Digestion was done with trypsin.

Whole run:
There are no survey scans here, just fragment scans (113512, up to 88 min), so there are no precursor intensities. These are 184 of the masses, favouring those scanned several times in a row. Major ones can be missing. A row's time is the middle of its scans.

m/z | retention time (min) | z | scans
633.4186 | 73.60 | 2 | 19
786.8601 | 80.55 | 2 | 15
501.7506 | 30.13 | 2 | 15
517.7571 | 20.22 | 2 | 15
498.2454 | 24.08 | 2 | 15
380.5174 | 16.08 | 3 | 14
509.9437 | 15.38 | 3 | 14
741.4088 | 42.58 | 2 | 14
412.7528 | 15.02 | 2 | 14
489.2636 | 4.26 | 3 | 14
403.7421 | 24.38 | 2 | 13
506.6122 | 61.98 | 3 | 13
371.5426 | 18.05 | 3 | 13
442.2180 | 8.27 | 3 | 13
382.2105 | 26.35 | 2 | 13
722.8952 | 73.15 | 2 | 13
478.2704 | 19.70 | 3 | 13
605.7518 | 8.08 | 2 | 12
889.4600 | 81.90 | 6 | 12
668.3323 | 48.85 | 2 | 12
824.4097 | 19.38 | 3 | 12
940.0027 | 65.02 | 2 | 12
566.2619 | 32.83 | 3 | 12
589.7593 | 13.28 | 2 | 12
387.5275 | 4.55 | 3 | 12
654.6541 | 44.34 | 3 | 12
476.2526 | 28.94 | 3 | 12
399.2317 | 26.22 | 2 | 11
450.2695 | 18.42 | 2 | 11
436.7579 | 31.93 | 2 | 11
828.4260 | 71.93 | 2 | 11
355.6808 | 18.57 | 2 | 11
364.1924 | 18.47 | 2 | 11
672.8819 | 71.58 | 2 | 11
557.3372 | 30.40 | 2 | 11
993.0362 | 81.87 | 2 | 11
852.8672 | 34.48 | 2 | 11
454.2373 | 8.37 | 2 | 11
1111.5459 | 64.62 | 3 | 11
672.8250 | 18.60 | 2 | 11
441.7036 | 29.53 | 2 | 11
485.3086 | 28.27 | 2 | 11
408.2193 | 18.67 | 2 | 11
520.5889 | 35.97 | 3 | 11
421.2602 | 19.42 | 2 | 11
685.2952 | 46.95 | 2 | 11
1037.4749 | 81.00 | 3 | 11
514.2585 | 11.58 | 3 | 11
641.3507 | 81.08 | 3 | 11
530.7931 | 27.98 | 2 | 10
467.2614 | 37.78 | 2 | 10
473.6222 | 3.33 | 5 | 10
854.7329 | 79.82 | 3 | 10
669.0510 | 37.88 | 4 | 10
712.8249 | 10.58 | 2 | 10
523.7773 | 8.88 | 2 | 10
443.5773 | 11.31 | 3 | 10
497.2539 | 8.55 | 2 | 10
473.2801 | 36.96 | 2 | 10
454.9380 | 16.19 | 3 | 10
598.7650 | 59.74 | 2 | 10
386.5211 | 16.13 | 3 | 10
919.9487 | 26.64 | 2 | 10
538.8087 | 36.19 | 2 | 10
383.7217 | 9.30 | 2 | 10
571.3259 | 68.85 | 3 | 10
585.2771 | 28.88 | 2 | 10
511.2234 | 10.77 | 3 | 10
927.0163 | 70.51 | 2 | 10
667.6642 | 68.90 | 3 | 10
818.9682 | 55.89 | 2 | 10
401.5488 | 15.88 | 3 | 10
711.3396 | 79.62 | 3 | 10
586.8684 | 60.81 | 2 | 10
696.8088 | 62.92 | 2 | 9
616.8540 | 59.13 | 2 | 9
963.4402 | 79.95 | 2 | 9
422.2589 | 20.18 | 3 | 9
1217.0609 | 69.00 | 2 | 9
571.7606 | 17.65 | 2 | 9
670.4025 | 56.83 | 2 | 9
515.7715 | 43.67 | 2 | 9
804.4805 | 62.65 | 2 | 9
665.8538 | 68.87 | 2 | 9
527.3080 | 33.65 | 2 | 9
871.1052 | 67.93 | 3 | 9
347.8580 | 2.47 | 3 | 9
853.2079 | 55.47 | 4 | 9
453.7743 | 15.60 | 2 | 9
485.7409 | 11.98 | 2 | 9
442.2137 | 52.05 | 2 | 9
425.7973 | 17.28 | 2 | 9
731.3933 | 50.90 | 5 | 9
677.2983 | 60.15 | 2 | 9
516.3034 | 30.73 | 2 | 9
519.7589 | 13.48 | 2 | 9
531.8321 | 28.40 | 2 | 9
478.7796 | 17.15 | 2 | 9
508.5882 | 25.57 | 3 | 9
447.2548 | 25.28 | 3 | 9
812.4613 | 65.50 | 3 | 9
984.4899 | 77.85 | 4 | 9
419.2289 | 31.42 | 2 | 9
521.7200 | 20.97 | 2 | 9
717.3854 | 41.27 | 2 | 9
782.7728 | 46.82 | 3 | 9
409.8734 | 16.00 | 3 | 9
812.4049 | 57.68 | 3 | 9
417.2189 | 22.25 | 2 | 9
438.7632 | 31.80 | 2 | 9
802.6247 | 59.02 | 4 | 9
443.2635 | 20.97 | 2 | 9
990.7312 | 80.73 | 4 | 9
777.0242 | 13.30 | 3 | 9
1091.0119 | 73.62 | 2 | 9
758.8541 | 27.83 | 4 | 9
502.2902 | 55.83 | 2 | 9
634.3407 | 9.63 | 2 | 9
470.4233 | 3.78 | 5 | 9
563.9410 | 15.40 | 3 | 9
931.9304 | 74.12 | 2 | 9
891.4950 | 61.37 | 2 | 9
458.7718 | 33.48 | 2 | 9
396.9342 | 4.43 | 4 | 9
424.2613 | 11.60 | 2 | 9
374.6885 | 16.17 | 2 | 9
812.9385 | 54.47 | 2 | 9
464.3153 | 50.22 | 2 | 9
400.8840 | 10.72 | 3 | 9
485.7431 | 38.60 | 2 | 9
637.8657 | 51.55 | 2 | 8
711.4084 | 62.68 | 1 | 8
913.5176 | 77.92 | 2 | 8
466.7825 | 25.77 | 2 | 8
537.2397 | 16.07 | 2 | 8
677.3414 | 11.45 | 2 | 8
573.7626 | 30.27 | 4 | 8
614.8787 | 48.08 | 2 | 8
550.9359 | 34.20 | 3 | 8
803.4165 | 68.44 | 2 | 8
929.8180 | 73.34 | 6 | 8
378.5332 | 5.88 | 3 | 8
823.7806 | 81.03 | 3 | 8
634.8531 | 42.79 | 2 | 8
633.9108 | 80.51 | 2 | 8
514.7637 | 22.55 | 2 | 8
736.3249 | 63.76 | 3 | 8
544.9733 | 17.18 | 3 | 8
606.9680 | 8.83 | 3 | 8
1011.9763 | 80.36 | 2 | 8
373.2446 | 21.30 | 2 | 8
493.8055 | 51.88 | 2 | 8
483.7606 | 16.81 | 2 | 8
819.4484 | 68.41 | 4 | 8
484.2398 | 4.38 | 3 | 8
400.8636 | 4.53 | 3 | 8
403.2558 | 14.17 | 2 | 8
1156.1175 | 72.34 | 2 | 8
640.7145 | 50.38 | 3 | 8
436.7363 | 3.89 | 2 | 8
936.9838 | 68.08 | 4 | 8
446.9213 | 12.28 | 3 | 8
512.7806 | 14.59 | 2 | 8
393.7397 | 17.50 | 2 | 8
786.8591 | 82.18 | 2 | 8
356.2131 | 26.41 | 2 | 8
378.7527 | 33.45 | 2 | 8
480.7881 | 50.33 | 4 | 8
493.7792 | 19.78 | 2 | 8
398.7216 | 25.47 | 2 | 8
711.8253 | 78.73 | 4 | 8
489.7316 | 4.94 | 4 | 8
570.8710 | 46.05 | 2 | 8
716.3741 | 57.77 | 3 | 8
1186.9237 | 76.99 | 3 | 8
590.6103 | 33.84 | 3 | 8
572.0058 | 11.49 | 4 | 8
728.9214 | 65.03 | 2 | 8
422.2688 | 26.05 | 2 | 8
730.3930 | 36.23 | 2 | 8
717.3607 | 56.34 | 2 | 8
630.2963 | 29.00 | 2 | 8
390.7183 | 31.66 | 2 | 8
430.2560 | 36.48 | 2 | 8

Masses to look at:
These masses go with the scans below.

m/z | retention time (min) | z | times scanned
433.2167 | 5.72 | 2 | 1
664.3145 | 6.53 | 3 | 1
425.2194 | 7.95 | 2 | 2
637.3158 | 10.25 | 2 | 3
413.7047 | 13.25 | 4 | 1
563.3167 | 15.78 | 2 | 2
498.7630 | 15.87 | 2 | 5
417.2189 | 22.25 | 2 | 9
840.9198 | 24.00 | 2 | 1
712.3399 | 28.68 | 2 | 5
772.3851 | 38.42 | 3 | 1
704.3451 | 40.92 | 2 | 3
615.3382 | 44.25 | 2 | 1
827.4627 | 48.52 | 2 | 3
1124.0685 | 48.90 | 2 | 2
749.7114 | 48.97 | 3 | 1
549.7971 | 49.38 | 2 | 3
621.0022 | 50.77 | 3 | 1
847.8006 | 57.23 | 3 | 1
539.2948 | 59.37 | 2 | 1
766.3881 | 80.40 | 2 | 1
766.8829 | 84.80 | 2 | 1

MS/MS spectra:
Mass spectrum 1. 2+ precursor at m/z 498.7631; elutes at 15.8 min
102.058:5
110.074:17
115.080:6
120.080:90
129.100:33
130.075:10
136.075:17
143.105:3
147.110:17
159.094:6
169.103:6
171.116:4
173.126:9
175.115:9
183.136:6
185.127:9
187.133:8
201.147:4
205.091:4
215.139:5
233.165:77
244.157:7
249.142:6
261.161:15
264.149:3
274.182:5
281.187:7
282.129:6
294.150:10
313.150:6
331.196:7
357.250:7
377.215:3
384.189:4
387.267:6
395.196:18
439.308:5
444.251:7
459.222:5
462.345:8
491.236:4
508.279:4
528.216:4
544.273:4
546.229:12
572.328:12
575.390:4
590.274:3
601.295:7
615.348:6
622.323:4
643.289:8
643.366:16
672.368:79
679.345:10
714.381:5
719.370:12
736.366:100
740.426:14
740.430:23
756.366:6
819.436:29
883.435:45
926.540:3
Rank 1: LFGGNITM(ox)K, 0.99
Fragment ions: 294.150 [y2] | 395.196 [y3] | 508.279 [y4] | 622.323 [y5] | 679.345 [y6] | 736.366 [y7] | 883.435 [y8] | 261.161 [b2] | 331.196 [y3-CH4SO] | 615.348 [y6-CH4SO] | 672.368 [y7-CH4SO] | 819.436 [y8-CH4SO] | 233.165 [a2] | 215.139 [internal IT] | 120.080 [imm F]

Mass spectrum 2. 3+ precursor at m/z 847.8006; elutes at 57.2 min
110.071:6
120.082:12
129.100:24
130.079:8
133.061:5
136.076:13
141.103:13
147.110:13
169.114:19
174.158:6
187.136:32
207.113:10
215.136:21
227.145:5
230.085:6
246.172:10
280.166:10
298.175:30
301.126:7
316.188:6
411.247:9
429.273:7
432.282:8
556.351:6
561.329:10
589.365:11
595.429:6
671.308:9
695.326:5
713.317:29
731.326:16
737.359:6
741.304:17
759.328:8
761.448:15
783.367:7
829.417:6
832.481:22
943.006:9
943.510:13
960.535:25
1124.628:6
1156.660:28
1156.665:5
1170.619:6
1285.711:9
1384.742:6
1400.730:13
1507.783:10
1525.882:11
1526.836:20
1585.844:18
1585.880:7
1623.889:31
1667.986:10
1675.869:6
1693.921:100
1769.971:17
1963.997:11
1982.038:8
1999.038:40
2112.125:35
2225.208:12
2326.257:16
Rank 1: LTTLLNDALGKDEPVQASIESVVK selected as M+1, 0.99
Fragment ions: 432.282 [y4] | 561.329 [y5] | 761.448 [y7] | 832.481 [y8] | 960.535 [y9] | 1156.660 [y11] | 1285.711 [y12] | 1400.730 [y13] | 1585.844 [y15] | 1769.971 [y17] | 943.006 [y18++] | 1999.038 [y19] | 2112.125 [y20] | 2225.208 [y21] | 2326.257 [y22] | 316.188 [b3] | 429.273 [b4] | 1384.742 [b13] | 943.510 [y9-NH3] | 298.175 [b3-H2O]

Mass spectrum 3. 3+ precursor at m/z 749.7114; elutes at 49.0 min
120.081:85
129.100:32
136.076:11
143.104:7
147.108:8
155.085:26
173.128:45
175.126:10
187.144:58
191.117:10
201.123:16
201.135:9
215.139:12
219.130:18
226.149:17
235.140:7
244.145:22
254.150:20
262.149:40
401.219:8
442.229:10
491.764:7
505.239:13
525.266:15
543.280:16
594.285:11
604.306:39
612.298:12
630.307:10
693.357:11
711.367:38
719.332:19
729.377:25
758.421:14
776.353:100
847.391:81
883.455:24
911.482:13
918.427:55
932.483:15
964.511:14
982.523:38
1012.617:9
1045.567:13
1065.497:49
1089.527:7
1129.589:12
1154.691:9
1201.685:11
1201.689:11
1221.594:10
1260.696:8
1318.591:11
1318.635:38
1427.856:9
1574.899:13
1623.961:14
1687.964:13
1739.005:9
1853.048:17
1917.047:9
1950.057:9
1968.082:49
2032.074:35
Rank 1: TVPGSSLTSVPGVFAAGDVQDSR, 0.95
Fragment ions: 262.149 [y2] | 505.239 [y4] | 604.306 [y5] | 719.332 [y6] | 776.353 [y7] | 847.391 [y8] | 918.427 [y9] | 1065.497 [y10] | 1221.594 [y12] | 1318.635 [y13] | 201.123 [b2] | 442.229 [b5] | 911.482 [b10-H2O] | 173.128 [a2] | 187.144 [internal LT-CO] | 215.139 [internal LT] | 254.150 [internal VPG] | 401.219 [internal PGVF] | 543.280 [internal PGSSLT] | 120.081 [imm F]

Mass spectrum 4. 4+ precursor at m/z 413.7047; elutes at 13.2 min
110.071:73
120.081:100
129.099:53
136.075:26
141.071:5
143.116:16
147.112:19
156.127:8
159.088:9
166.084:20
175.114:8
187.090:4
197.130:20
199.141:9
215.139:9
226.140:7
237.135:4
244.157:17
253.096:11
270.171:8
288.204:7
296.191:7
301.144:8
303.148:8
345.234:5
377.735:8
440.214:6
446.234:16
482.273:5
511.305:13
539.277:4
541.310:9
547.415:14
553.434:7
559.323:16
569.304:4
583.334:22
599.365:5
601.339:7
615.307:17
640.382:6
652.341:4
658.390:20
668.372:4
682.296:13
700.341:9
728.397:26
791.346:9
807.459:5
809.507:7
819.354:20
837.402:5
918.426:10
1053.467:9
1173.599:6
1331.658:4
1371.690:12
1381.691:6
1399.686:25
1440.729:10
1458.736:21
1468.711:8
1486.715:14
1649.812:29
Rank 1: HDKWDHVVRPESF, 0.99
Fragment ions: 166.084 [y1] | 253.096 [b2] | 682.296 [b5] | 819.354 [b6] | 918.426 [b7] | 1173.599 [b9] | 1399.686 [b11] | 700.341 [b11++] | 1486.715 [b12] | 1381.691 [b11-H2O] | 1468.711 [b12-H2O] | 1371.690 [a11] | 482.273 [internal VRPE] | 110.071 [imm H] | 120.081 [imm F]

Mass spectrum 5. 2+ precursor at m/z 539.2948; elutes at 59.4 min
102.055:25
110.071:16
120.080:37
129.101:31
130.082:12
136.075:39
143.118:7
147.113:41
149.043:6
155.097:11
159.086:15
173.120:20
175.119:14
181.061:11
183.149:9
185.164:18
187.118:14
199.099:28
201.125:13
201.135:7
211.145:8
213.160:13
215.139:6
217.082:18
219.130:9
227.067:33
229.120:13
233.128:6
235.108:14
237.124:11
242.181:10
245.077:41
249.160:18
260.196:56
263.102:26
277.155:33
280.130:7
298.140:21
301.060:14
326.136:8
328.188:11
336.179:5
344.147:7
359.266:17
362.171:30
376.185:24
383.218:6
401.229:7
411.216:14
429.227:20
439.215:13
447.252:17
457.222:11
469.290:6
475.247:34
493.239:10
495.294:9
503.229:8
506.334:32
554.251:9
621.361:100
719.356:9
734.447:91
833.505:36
Rank 1: EDVIDFVLK, 0.99
Fragment ions: 147.113 [y1] | 260.196 [y2] | 359.266 [y3] | 506.334 [y4] | 621.361 [y5] | 734.447 [y6] | 833.505 [y7] | 245.077 [b2] | 344.147 [b3] | 457.222 [b4] | 129.101 [y1-H2O] | 227.067 [b2-H2O] | 326.136 [b3-H2O] | 439.215 [b4-H2O] | 554.251 [b5-H2O] | 102.055 [a1] | 217.082 [a2] | 185.164 [internal VI-CO] | 201.125 [internal ID-CO] | 213.160 [internal VI] | 229.120 [internal ID] | 235.108 [internal DF-CO] | 263.102 [internal DF] | 328.188 [internal DVI] | 362.171 [internal DFV] | 376.185 [internal IDF] | 120.080 [imm F]

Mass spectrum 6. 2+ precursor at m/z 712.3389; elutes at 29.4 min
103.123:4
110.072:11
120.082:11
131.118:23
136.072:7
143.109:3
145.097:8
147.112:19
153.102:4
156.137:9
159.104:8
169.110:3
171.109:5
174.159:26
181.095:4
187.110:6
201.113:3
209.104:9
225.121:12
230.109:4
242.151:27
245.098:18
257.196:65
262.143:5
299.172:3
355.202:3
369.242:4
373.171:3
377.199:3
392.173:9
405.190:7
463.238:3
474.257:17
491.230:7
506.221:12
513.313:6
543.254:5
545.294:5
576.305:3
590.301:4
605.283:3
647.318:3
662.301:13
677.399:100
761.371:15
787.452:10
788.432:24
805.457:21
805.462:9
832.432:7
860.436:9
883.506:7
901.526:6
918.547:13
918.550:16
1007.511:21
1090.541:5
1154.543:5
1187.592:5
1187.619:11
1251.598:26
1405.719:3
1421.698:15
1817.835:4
Rank 1: TAPM(ox)FVVGVN(deam)EDK, 0.95
Fragment ions: 147.112 [y1] | 262.143 [y2] | 605.283 [y5] | 662.301 [y6] | 761.371 [y7] | 860.436 [y8] | 1007.511 [y9] | 1154.543 [y10] | 1251.598 [y11] | 373.171 [y3-H2O] | 1090.541 [y10-CH4SO] | 1187.592 [y11-CH4SO] | 145.097 [a2] | 242.151 [a3] | 590.301 [internal PM(ox)FVV] | 120.082 [imm F]

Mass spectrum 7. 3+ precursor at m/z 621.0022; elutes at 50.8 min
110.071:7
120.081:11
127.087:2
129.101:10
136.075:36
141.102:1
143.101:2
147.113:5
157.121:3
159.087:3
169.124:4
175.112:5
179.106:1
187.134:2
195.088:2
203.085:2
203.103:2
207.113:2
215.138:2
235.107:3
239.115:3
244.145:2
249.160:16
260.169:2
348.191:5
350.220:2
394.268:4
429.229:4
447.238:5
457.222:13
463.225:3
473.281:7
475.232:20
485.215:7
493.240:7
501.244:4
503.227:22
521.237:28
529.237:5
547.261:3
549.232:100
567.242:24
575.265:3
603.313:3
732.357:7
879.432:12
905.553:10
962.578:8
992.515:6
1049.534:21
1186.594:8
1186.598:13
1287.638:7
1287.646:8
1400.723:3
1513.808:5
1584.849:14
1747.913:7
Rank 1: IYALITHGIFSGDALNR, 0.99
Fragment ions: 473.281 [y4] | 732.357 [y7] | 879.432 [y8] | 992.515 [y9] | 1049.534 [y10] | 1186.598 [y11] | 1287.646 [y12] | 1400.723 [y13] | 1513.808 [y14] | 1584.849 [y15] | 1747.913 [y16] | 348.191 [b3] | 249.160 [a2] | 110.071 [imm H] | 120.081 [imm F] | 136.075 [imm Y]

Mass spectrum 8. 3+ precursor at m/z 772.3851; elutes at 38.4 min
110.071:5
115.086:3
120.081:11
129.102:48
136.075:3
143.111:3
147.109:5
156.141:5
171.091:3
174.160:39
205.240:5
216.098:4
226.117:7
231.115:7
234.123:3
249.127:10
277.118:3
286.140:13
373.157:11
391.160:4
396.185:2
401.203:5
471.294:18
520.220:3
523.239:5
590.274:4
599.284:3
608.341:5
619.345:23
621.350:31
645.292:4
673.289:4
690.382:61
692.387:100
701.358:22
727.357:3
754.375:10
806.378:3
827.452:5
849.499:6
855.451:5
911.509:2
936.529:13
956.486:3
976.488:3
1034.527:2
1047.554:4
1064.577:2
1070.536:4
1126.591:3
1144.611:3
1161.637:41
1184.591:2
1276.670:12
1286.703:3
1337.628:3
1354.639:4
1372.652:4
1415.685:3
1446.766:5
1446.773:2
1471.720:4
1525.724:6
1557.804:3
Rank 1: EFNFNSQGIDPQSGALHPLNK selected as M+2, 0.98
Fragment ions: 471.294 [y4] | 608.341 [y5] | 849.499 [y8] | 936.529 [y9] | 1064.577 [y10] | 1161.637 [y11] | 1276.670 [y12] | 1446.773 [y14] | 277.118 [b2] | 391.160 [b3] | 129.102 [y1-H2O] | 1047.554 [y10-NH3] | 1144.611 [y11-NH3] | 1557.804 [y15-NH3] | 373.157 [b3-H2O] | 520.220 [b4-H2O] | 249.127 [a2] | 216.098 [internal SGA] | 286.140 [internal GID] | 110.071 [imm H] | 120.081 [imm F]

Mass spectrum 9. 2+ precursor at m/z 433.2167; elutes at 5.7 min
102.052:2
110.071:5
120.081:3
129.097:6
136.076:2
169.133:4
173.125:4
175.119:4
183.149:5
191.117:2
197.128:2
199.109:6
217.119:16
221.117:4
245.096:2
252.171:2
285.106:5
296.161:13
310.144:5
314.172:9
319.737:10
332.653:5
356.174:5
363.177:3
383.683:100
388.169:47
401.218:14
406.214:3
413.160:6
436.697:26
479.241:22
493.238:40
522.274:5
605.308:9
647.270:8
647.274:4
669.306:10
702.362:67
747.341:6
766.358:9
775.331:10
Rank 1: VPM(ox)M(ox)SLR, 0.95
Fragment ions: 175.119 [y1] | 522.274 [y4] | 669.306 [y5] | 766.358 [y6] | 383.683 [y6++] | 197.128 [b2] | 605.308 [y5-CH4SO] | 702.362 [y6-CH4SO] | 169.133 [a2] | 401.218 [prec-CH4SO++]

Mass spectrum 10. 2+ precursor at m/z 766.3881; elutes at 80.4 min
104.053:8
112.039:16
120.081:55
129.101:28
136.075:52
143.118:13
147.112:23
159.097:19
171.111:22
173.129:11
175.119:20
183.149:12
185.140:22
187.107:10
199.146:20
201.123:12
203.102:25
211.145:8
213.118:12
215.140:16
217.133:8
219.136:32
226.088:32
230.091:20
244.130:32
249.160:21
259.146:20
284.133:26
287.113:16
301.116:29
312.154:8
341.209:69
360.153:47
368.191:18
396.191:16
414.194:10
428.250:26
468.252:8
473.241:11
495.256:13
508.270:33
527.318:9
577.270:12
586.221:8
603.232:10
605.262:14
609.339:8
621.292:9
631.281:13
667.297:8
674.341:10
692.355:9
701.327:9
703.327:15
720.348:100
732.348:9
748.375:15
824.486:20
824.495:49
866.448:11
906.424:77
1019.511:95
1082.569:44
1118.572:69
Rank 1: ENGLVLWPDFWR, 0.99
Fragment ions: 175.119 [y1] | 508.270 [y3] | 720.348 [y5] | 906.424 [y6] | 1019.511 [y7] | 1118.572 [y8] | 301.116 [b3] | 414.194 [b4] | 703.327 [y5-NH3] | 396.191 [b4-H2O] | 495.256 [b5-H2O] | 360.153 [internal PDF] | 120.081 [imm F]

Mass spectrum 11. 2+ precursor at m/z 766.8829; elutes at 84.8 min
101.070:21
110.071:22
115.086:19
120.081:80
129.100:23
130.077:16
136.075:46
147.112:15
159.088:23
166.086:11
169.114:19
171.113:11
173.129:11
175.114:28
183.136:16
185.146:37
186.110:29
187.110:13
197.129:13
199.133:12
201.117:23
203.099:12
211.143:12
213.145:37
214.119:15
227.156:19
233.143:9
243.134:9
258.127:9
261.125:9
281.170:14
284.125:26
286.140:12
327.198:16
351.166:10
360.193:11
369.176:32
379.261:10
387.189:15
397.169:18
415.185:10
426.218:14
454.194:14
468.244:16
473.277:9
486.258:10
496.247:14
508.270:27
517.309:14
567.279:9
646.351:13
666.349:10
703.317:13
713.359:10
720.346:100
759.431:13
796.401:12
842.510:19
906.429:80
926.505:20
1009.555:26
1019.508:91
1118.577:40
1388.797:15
Against scan 10, this peptide measures about 0.99 Da heavier. Recurring here: that scan's y3, y5, y6, y7 and y8. Moved by the same mass: scan 10's b4 to 415.185.
Rank 1: EN(deam)GLVLWPDFWR, 0.85
Fragment ions: 508.270 [y3] | 720.346 [y5] | 906.429 [y6] | 1019.508 [y7] | 1118.577 [y8] | 415.185 [b4] | 703.317 [y5-NH3] | 397.169 [b4-H2O] | 496.247 [b5-H2O] | 796.401 [b7-NH3] | 387.189 [a4] | 286.140 [internal N(deam)GL] | 120.081 [imm F]

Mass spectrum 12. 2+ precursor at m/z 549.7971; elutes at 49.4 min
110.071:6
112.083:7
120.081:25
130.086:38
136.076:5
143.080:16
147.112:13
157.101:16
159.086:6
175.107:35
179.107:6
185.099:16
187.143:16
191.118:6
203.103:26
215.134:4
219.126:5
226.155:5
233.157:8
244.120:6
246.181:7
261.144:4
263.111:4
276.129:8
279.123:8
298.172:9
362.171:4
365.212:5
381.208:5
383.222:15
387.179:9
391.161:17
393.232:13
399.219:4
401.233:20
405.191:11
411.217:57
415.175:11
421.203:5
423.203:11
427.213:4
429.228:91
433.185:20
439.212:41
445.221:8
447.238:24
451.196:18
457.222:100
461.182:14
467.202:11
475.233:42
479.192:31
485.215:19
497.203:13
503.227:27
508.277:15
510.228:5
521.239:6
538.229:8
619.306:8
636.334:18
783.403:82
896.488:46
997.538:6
Rank 1: TTIFQDFVK, 0.99
Fragment ions: 147.112 [y1] | 246.181 [y2] | 508.277 [y4] | 636.334 [y5] | 783.403 [y6] | 896.488 [y7] | 997.538 [y8] | 203.103 [b2] | 130.086 [y1-NH3] | 619.306 [y5-NH3] | 175.107 [a2] | 362.171 [internal DFV] | 391.161 [internal FQD] | 538.229 [internal FQDF] | 120.081 [imm F]

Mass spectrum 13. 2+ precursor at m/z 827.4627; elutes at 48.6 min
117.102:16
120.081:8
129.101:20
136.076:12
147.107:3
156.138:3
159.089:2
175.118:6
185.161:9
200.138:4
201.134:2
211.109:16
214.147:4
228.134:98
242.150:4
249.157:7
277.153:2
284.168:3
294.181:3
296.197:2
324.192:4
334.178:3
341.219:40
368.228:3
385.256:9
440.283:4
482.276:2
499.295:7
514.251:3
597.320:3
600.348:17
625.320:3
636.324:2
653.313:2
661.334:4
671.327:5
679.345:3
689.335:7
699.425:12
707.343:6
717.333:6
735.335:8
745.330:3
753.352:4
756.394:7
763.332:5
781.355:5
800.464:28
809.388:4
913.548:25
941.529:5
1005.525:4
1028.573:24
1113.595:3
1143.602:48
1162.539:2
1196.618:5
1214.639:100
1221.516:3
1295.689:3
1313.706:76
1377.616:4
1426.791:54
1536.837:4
Rank 1: VQIVADDLTVTNPLR, 0.99
Fragment ions: 175.118 [y1] | 385.256 [y3] | 499.295 [y4] | 600.348 [y5] | 800.464 [y7] | 913.548 [y8] | 1028.573 [y9] | 1143.602 [y10] | 1214.639 [y11] | 1313.706 [y12] | 1426.791 [y13] | 228.134 [b2] | 341.219 [b3] | 440.283 [b4] | 368.228 [y3-NH3] | 482.276 [y4-NH3] | 1196.618 [y11-H2O] | 1295.689 [y12-H2O] | 1536.837 [y14-H2O] | 211.109 [b2-NH3] | 324.192 [b3-NH3] | 200.138 [a2] | 242.150 [internal QI]

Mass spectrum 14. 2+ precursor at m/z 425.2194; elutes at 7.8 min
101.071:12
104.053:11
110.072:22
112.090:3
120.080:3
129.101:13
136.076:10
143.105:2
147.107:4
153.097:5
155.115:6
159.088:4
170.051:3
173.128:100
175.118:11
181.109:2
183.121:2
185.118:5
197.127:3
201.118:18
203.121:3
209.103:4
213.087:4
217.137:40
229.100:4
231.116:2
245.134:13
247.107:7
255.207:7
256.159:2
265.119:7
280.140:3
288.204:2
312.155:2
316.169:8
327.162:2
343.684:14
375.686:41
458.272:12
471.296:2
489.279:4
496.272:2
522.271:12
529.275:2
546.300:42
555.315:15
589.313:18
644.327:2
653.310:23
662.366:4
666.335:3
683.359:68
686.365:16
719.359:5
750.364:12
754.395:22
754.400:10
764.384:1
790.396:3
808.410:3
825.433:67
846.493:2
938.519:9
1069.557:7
Against scan 9, the neutral mass is about 15.99 Da lighter. The peaks in common include scan 9's b2, y1 and y4. Shifted by that mass, divided by the ion's charge: scan 9's y5 to 653.310, y6 to 750.364, y6++ to 375.686.
Rank 1: VPMM(ox)SLR, 0.95
Fragment ions: 175.118 [y1] | 288.204 [y2] | 522.271 [y4] | 653.310 [y5] | 327.162 [y5++] | 750.364 [y6] | 375.686 [y6++] | 197.127 [b2] | 458.272 [y4-CH4SO] | 589.313 [y5-CH4SO] | 686.365 [y6-CH4SO] | 343.684 [y6-CH4SO++] | 104.053 [imm M]

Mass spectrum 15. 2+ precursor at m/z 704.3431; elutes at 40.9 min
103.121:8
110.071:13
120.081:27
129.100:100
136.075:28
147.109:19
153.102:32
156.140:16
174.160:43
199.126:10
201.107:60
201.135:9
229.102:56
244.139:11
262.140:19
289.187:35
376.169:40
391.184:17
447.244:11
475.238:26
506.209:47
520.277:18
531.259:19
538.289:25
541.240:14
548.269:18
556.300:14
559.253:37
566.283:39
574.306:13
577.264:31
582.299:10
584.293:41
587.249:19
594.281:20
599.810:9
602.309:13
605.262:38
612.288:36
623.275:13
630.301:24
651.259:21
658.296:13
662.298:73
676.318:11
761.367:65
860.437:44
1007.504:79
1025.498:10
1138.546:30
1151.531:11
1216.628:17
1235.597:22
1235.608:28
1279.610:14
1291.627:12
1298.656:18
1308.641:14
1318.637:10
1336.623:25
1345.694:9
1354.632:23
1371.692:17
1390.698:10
Against scan 6, this peptide measures about 15.99 Da lighter. Recurring here: that scan's y2, y6, y7, y8 and y9. Shifted by that mass: that scan's y10 to 1138.546, y11 to 1235.597.
Rank 1: TAPMFVVGVN(deam)EDK, 0.99
Fragment ions: 262.140 [y2] | 391.184 [y3] | 506.209 [y4] | 662.298 [y6] | 761.367 [y7] | 860.437 [y8] | 1007.504 [y9] | 1138.546 [y10] | 1235.597 [y11] | 376.169 [internal PMF] | 475.238 [internal PMFV] | 574.306 [internal PMFVV] | 120.081 [imm F]

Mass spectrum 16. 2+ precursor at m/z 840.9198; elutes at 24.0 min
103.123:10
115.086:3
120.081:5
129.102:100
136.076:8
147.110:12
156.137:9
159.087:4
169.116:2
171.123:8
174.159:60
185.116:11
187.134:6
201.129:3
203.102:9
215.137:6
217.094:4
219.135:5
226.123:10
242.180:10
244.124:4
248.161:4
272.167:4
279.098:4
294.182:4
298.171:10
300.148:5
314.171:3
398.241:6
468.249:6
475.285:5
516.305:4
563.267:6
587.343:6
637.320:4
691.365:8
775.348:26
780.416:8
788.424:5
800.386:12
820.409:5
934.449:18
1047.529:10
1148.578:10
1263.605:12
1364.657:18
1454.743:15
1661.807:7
Rank 1: TTITDTLNETDVQTK selected as M+1, 0.99
Fragment ions: 147.110 [y1] | 248.161 [y2] | 475.285 [y4] | 691.365 [y6] | 820.409 [y7] | 934.449 [y8] | 1047.529 [y9] | 1148.578 [y10] | 1263.605 [y11] | 1364.657 [y12] | 203.102 [b2] | 129.102 [y1-H2O] | 298.171 [b3-H2O]

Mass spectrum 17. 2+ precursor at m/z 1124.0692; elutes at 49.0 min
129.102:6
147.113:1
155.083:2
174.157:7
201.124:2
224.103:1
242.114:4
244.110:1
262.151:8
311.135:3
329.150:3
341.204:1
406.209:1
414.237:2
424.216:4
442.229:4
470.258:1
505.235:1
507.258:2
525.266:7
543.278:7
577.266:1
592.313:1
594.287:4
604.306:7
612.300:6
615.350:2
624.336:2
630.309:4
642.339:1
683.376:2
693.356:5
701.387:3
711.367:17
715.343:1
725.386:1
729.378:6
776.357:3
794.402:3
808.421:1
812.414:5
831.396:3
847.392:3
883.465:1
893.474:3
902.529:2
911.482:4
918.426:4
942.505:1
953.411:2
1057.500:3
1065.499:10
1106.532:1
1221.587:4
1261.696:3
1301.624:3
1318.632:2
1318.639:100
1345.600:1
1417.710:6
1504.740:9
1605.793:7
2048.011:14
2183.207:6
Same neutral mass as scan 3, in a different charge state and at about the same time. Recurring here: that scan's y4, y5, y7, y8, y9, y10, y12 and y13.
Rank 1: TVPGSSLTSVPGVFAAGDVQDSR, 0.99
Fragment ions: 262.151 [y2] | 505.235 [y4] | 604.306 [y5] | 776.357 [y7] | 847.392 [y8] | 918.426 [y9] | 1065.499 [y10] | 1221.587 [y12] | 1318.639 [y13] | 1417.710 [y14] | 1504.740 [y15] | 1605.793 [y16] | 201.124 [b2] | 442.229 [b5] | 1301.624 [y13-NH3] | 424.216 [b5-H2O] | 624.336 [b7-H2O] | 725.386 [b8-H2O] | 812.414 [b9-H2O] | 911.482 [b10-H2O] | 414.237 [a5] | 155.083 [internal PG] | 224.103 [internal PGS-H2O] | 242.114 [internal PGS] | 543.278 [internal PGSSLT]

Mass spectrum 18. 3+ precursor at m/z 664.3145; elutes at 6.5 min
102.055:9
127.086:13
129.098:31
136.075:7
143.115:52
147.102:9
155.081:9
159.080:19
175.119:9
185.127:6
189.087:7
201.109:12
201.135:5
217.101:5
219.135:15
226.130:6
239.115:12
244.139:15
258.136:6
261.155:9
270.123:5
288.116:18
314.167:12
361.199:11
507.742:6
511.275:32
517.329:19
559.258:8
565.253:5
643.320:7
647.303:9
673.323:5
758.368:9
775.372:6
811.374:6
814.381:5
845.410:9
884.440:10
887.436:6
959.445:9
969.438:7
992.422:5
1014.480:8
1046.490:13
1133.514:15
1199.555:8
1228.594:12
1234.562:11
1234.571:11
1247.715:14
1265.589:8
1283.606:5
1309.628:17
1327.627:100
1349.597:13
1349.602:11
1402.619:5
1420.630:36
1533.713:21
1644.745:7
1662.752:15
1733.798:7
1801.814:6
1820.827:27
Rank 1: AVSAEIADTSSNSDENRPK, 0.99
Fragment ions: 758.368 [y6] | 845.410 [y7] | 959.445 [y8] | 1046.490 [y9] | 1133.514 [y10] | 1234.562 [y11] | 1349.597 [y12] | 1420.630 [y13] | 1533.713 [y14] | 1662.752 [y15] | 1733.798 [y16] | 1820.827 [y17] | 1402.619 [y13-H2O] | 1644.745 [y15-H2O] | 1014.480 [b11-H2O] | 288.116 [internal SAE] | 102.055 [imm E]

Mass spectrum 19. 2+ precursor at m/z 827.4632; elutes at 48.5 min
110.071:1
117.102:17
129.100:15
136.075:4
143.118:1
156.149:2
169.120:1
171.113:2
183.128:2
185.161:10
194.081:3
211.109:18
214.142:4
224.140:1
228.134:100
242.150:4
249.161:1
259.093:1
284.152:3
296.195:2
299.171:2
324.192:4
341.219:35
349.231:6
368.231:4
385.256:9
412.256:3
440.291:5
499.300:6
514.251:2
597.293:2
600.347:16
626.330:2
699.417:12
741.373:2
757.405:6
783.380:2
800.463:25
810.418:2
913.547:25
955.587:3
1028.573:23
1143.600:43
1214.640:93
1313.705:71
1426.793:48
Same precursor as scan 13 and at about the same time. Shared peaks include that scan's y5, y7, y8, y9, y10, y11, y12 and y13.
Rank 1: VQIVADDLTVTNPLR, 0.99
Fragment ions: 385.256 [y3] | 499.300 [y4] | 600.347 [y5] | 699.417 [y6] | 800.463 [y7] | 913.547 [y8] | 1028.573 [y9] | 1143.600 [y10] | 1214.640 [y11] | 1313.705 [y12] | 1426.793 [y13] | 228.134 [b2] | 341.219 [b3] | 440.291 [b4] | 741.373 [b7] | 368.231 [y3-NH3] | 211.109 [b2-NH3] | 324.192 [b3-NH3] | 143.118 [internal VA-CO] | 171.113 [internal VA] | 242.150 [internal QI] | 412.256 [internal QIVA]

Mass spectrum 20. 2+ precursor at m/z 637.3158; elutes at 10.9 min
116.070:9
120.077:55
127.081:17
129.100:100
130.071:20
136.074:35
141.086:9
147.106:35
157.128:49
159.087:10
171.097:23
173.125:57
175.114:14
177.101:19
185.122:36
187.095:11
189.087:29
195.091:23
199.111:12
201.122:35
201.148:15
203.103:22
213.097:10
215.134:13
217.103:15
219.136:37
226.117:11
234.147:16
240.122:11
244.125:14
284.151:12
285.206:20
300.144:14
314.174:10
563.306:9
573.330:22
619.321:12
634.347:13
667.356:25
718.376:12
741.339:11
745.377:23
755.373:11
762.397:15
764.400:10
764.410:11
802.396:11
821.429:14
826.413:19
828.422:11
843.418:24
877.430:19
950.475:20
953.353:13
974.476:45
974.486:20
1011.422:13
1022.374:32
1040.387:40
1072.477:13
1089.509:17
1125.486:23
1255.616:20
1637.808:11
Rank 1: ALDPDQATLDSK, 0.90
Fragment ions: 234.147 [y2] | 563.306 [y5] | 634.347 [y6] | 762.397 [y7] | 877.430 [y8] | 974.476 [y9] | 1089.509 [y10] | 745.377 [y7-NH3] | 1072.477 [y10-NH3]

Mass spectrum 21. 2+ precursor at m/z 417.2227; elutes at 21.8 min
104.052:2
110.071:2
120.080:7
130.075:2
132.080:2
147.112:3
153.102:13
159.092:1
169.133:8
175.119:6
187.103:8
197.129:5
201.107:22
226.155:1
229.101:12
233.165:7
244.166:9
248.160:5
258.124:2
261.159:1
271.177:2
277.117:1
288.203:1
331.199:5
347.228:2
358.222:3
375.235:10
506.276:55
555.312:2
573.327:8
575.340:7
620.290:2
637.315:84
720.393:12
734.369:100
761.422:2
Against scan 14, this peptide measures about 15.99 Da lighter. The peaks in common include that scan's b2, y1 and y2. Shifted by that mass: that scan's y4 to 506.276, y5 to 637.315, y6 to 734.369.
Rank 1: VPMMSLR, 0.99
Fragment ions: 175.119 [y1] | 288.203 [y2] | 375.235 [y3] | 506.276 [y4] | 637.315 [y5] | 734.369 [y6] | 197.129 [b2] | 271.177 [y2-NH3] | 620.290 [y5-NH3] | 169.133 [a2] | 201.107 [internal PM-CO] | 229.101 [internal PM] | 104.052 [imm M]

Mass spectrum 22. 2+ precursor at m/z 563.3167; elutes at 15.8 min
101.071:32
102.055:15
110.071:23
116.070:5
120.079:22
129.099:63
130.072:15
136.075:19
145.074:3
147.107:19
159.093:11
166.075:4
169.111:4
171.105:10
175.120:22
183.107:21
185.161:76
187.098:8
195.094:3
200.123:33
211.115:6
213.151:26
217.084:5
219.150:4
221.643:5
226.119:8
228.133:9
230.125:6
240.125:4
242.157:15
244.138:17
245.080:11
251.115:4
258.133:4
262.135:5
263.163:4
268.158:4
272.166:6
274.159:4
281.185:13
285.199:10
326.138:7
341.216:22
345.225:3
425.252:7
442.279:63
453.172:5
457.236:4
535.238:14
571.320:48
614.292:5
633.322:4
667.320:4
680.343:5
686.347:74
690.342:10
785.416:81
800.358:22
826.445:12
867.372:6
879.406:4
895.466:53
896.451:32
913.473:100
Rank 1: VIQVDEPAVR, 0.99
Fragment ions: 175.120 [y1] | 345.225 [y3] | 442.279 [y4] | 571.320 [y5] | 686.347 [y6] | 785.416 [y7] | 913.473 [y8] | 457.236 [y8++] | 341.216 [b3] | 425.252 [y4-NH3] | 895.466 [y8-H2O] | 896.451 [y8-NH3] | 228.133 [internal QV] | 101.071 [imm Q] | 102.055 [imm E]
Likely interfering peptide: VFTHEADLSGVTGDNK (3+), giving 614.292 [b5] | 633.322 [y6] | 690.342 [y7] | 800.358 [b7]

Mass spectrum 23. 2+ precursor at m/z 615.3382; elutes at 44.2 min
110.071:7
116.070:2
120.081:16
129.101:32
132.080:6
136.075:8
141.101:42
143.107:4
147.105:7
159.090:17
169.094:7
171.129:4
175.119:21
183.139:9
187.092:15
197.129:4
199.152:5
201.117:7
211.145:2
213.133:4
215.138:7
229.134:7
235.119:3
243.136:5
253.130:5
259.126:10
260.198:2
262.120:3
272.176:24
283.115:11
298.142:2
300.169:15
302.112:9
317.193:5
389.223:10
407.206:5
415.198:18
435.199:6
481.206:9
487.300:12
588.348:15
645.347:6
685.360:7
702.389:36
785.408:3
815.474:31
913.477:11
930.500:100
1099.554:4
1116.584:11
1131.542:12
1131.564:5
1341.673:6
Rank 1: LWDLNTGIAAR, 0.99
Fragment ions: 175.119 [y1] | 317.193 [y3] | 487.300 [y5] | 588.348 [y6] | 702.389 [y7] | 815.474 [y8] | 930.500 [y9] | 1116.584 [y10] | 300.169 [b2] | 415.198 [b3] | 913.477 [b8] | 685.360 [y7-NH3] | 1099.554 [y10-NH3] | 272.176 [a2] | 302.112 [internal WD] | 159.090 [imm W]

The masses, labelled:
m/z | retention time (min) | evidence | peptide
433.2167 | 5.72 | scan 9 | VPM(ox)M(ox)SLR
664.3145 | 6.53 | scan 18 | AVSAEIADTSSNSDENRPK
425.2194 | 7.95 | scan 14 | VPMM(ox)SLR
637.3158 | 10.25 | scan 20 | ALDPDQATLDSK
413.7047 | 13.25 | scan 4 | HDKWDHVVRPESF
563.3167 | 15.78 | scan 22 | VIQVDEPAVR
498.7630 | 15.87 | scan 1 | LFGGNITM(ox)K
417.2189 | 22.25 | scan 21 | VPMMSLR
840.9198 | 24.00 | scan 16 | TTITDTLNETDVQTK selected as M+1
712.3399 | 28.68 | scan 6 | TAPM(ox)FVVGVN(deam)EDK
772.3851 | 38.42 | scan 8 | EFNFNSQGIDPQSGALHPLNK selected as M+2
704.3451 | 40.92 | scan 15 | TAPMFVVGVN(deam)EDK
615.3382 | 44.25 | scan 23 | LWDLNTGIAAR
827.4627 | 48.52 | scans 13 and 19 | VQIVADDLTVTNPLR
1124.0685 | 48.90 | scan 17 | TVPGSSLTSVPGVFAAGDVQDSR
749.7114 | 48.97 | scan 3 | TVPGSSLTSVPGVFAAGDVQDSR
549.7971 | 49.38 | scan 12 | TTIFQDFVK
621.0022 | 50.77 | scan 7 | IYALITHGIFSGDALNR
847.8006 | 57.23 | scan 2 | LTTLLNDALGKDEPVQASIESVVK selected as M+1
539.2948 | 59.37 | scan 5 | EDVIDFVLK
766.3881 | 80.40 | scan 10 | ENGLVLWPDFWR
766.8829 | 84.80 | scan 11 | EN(deam)GLVLWPDFWR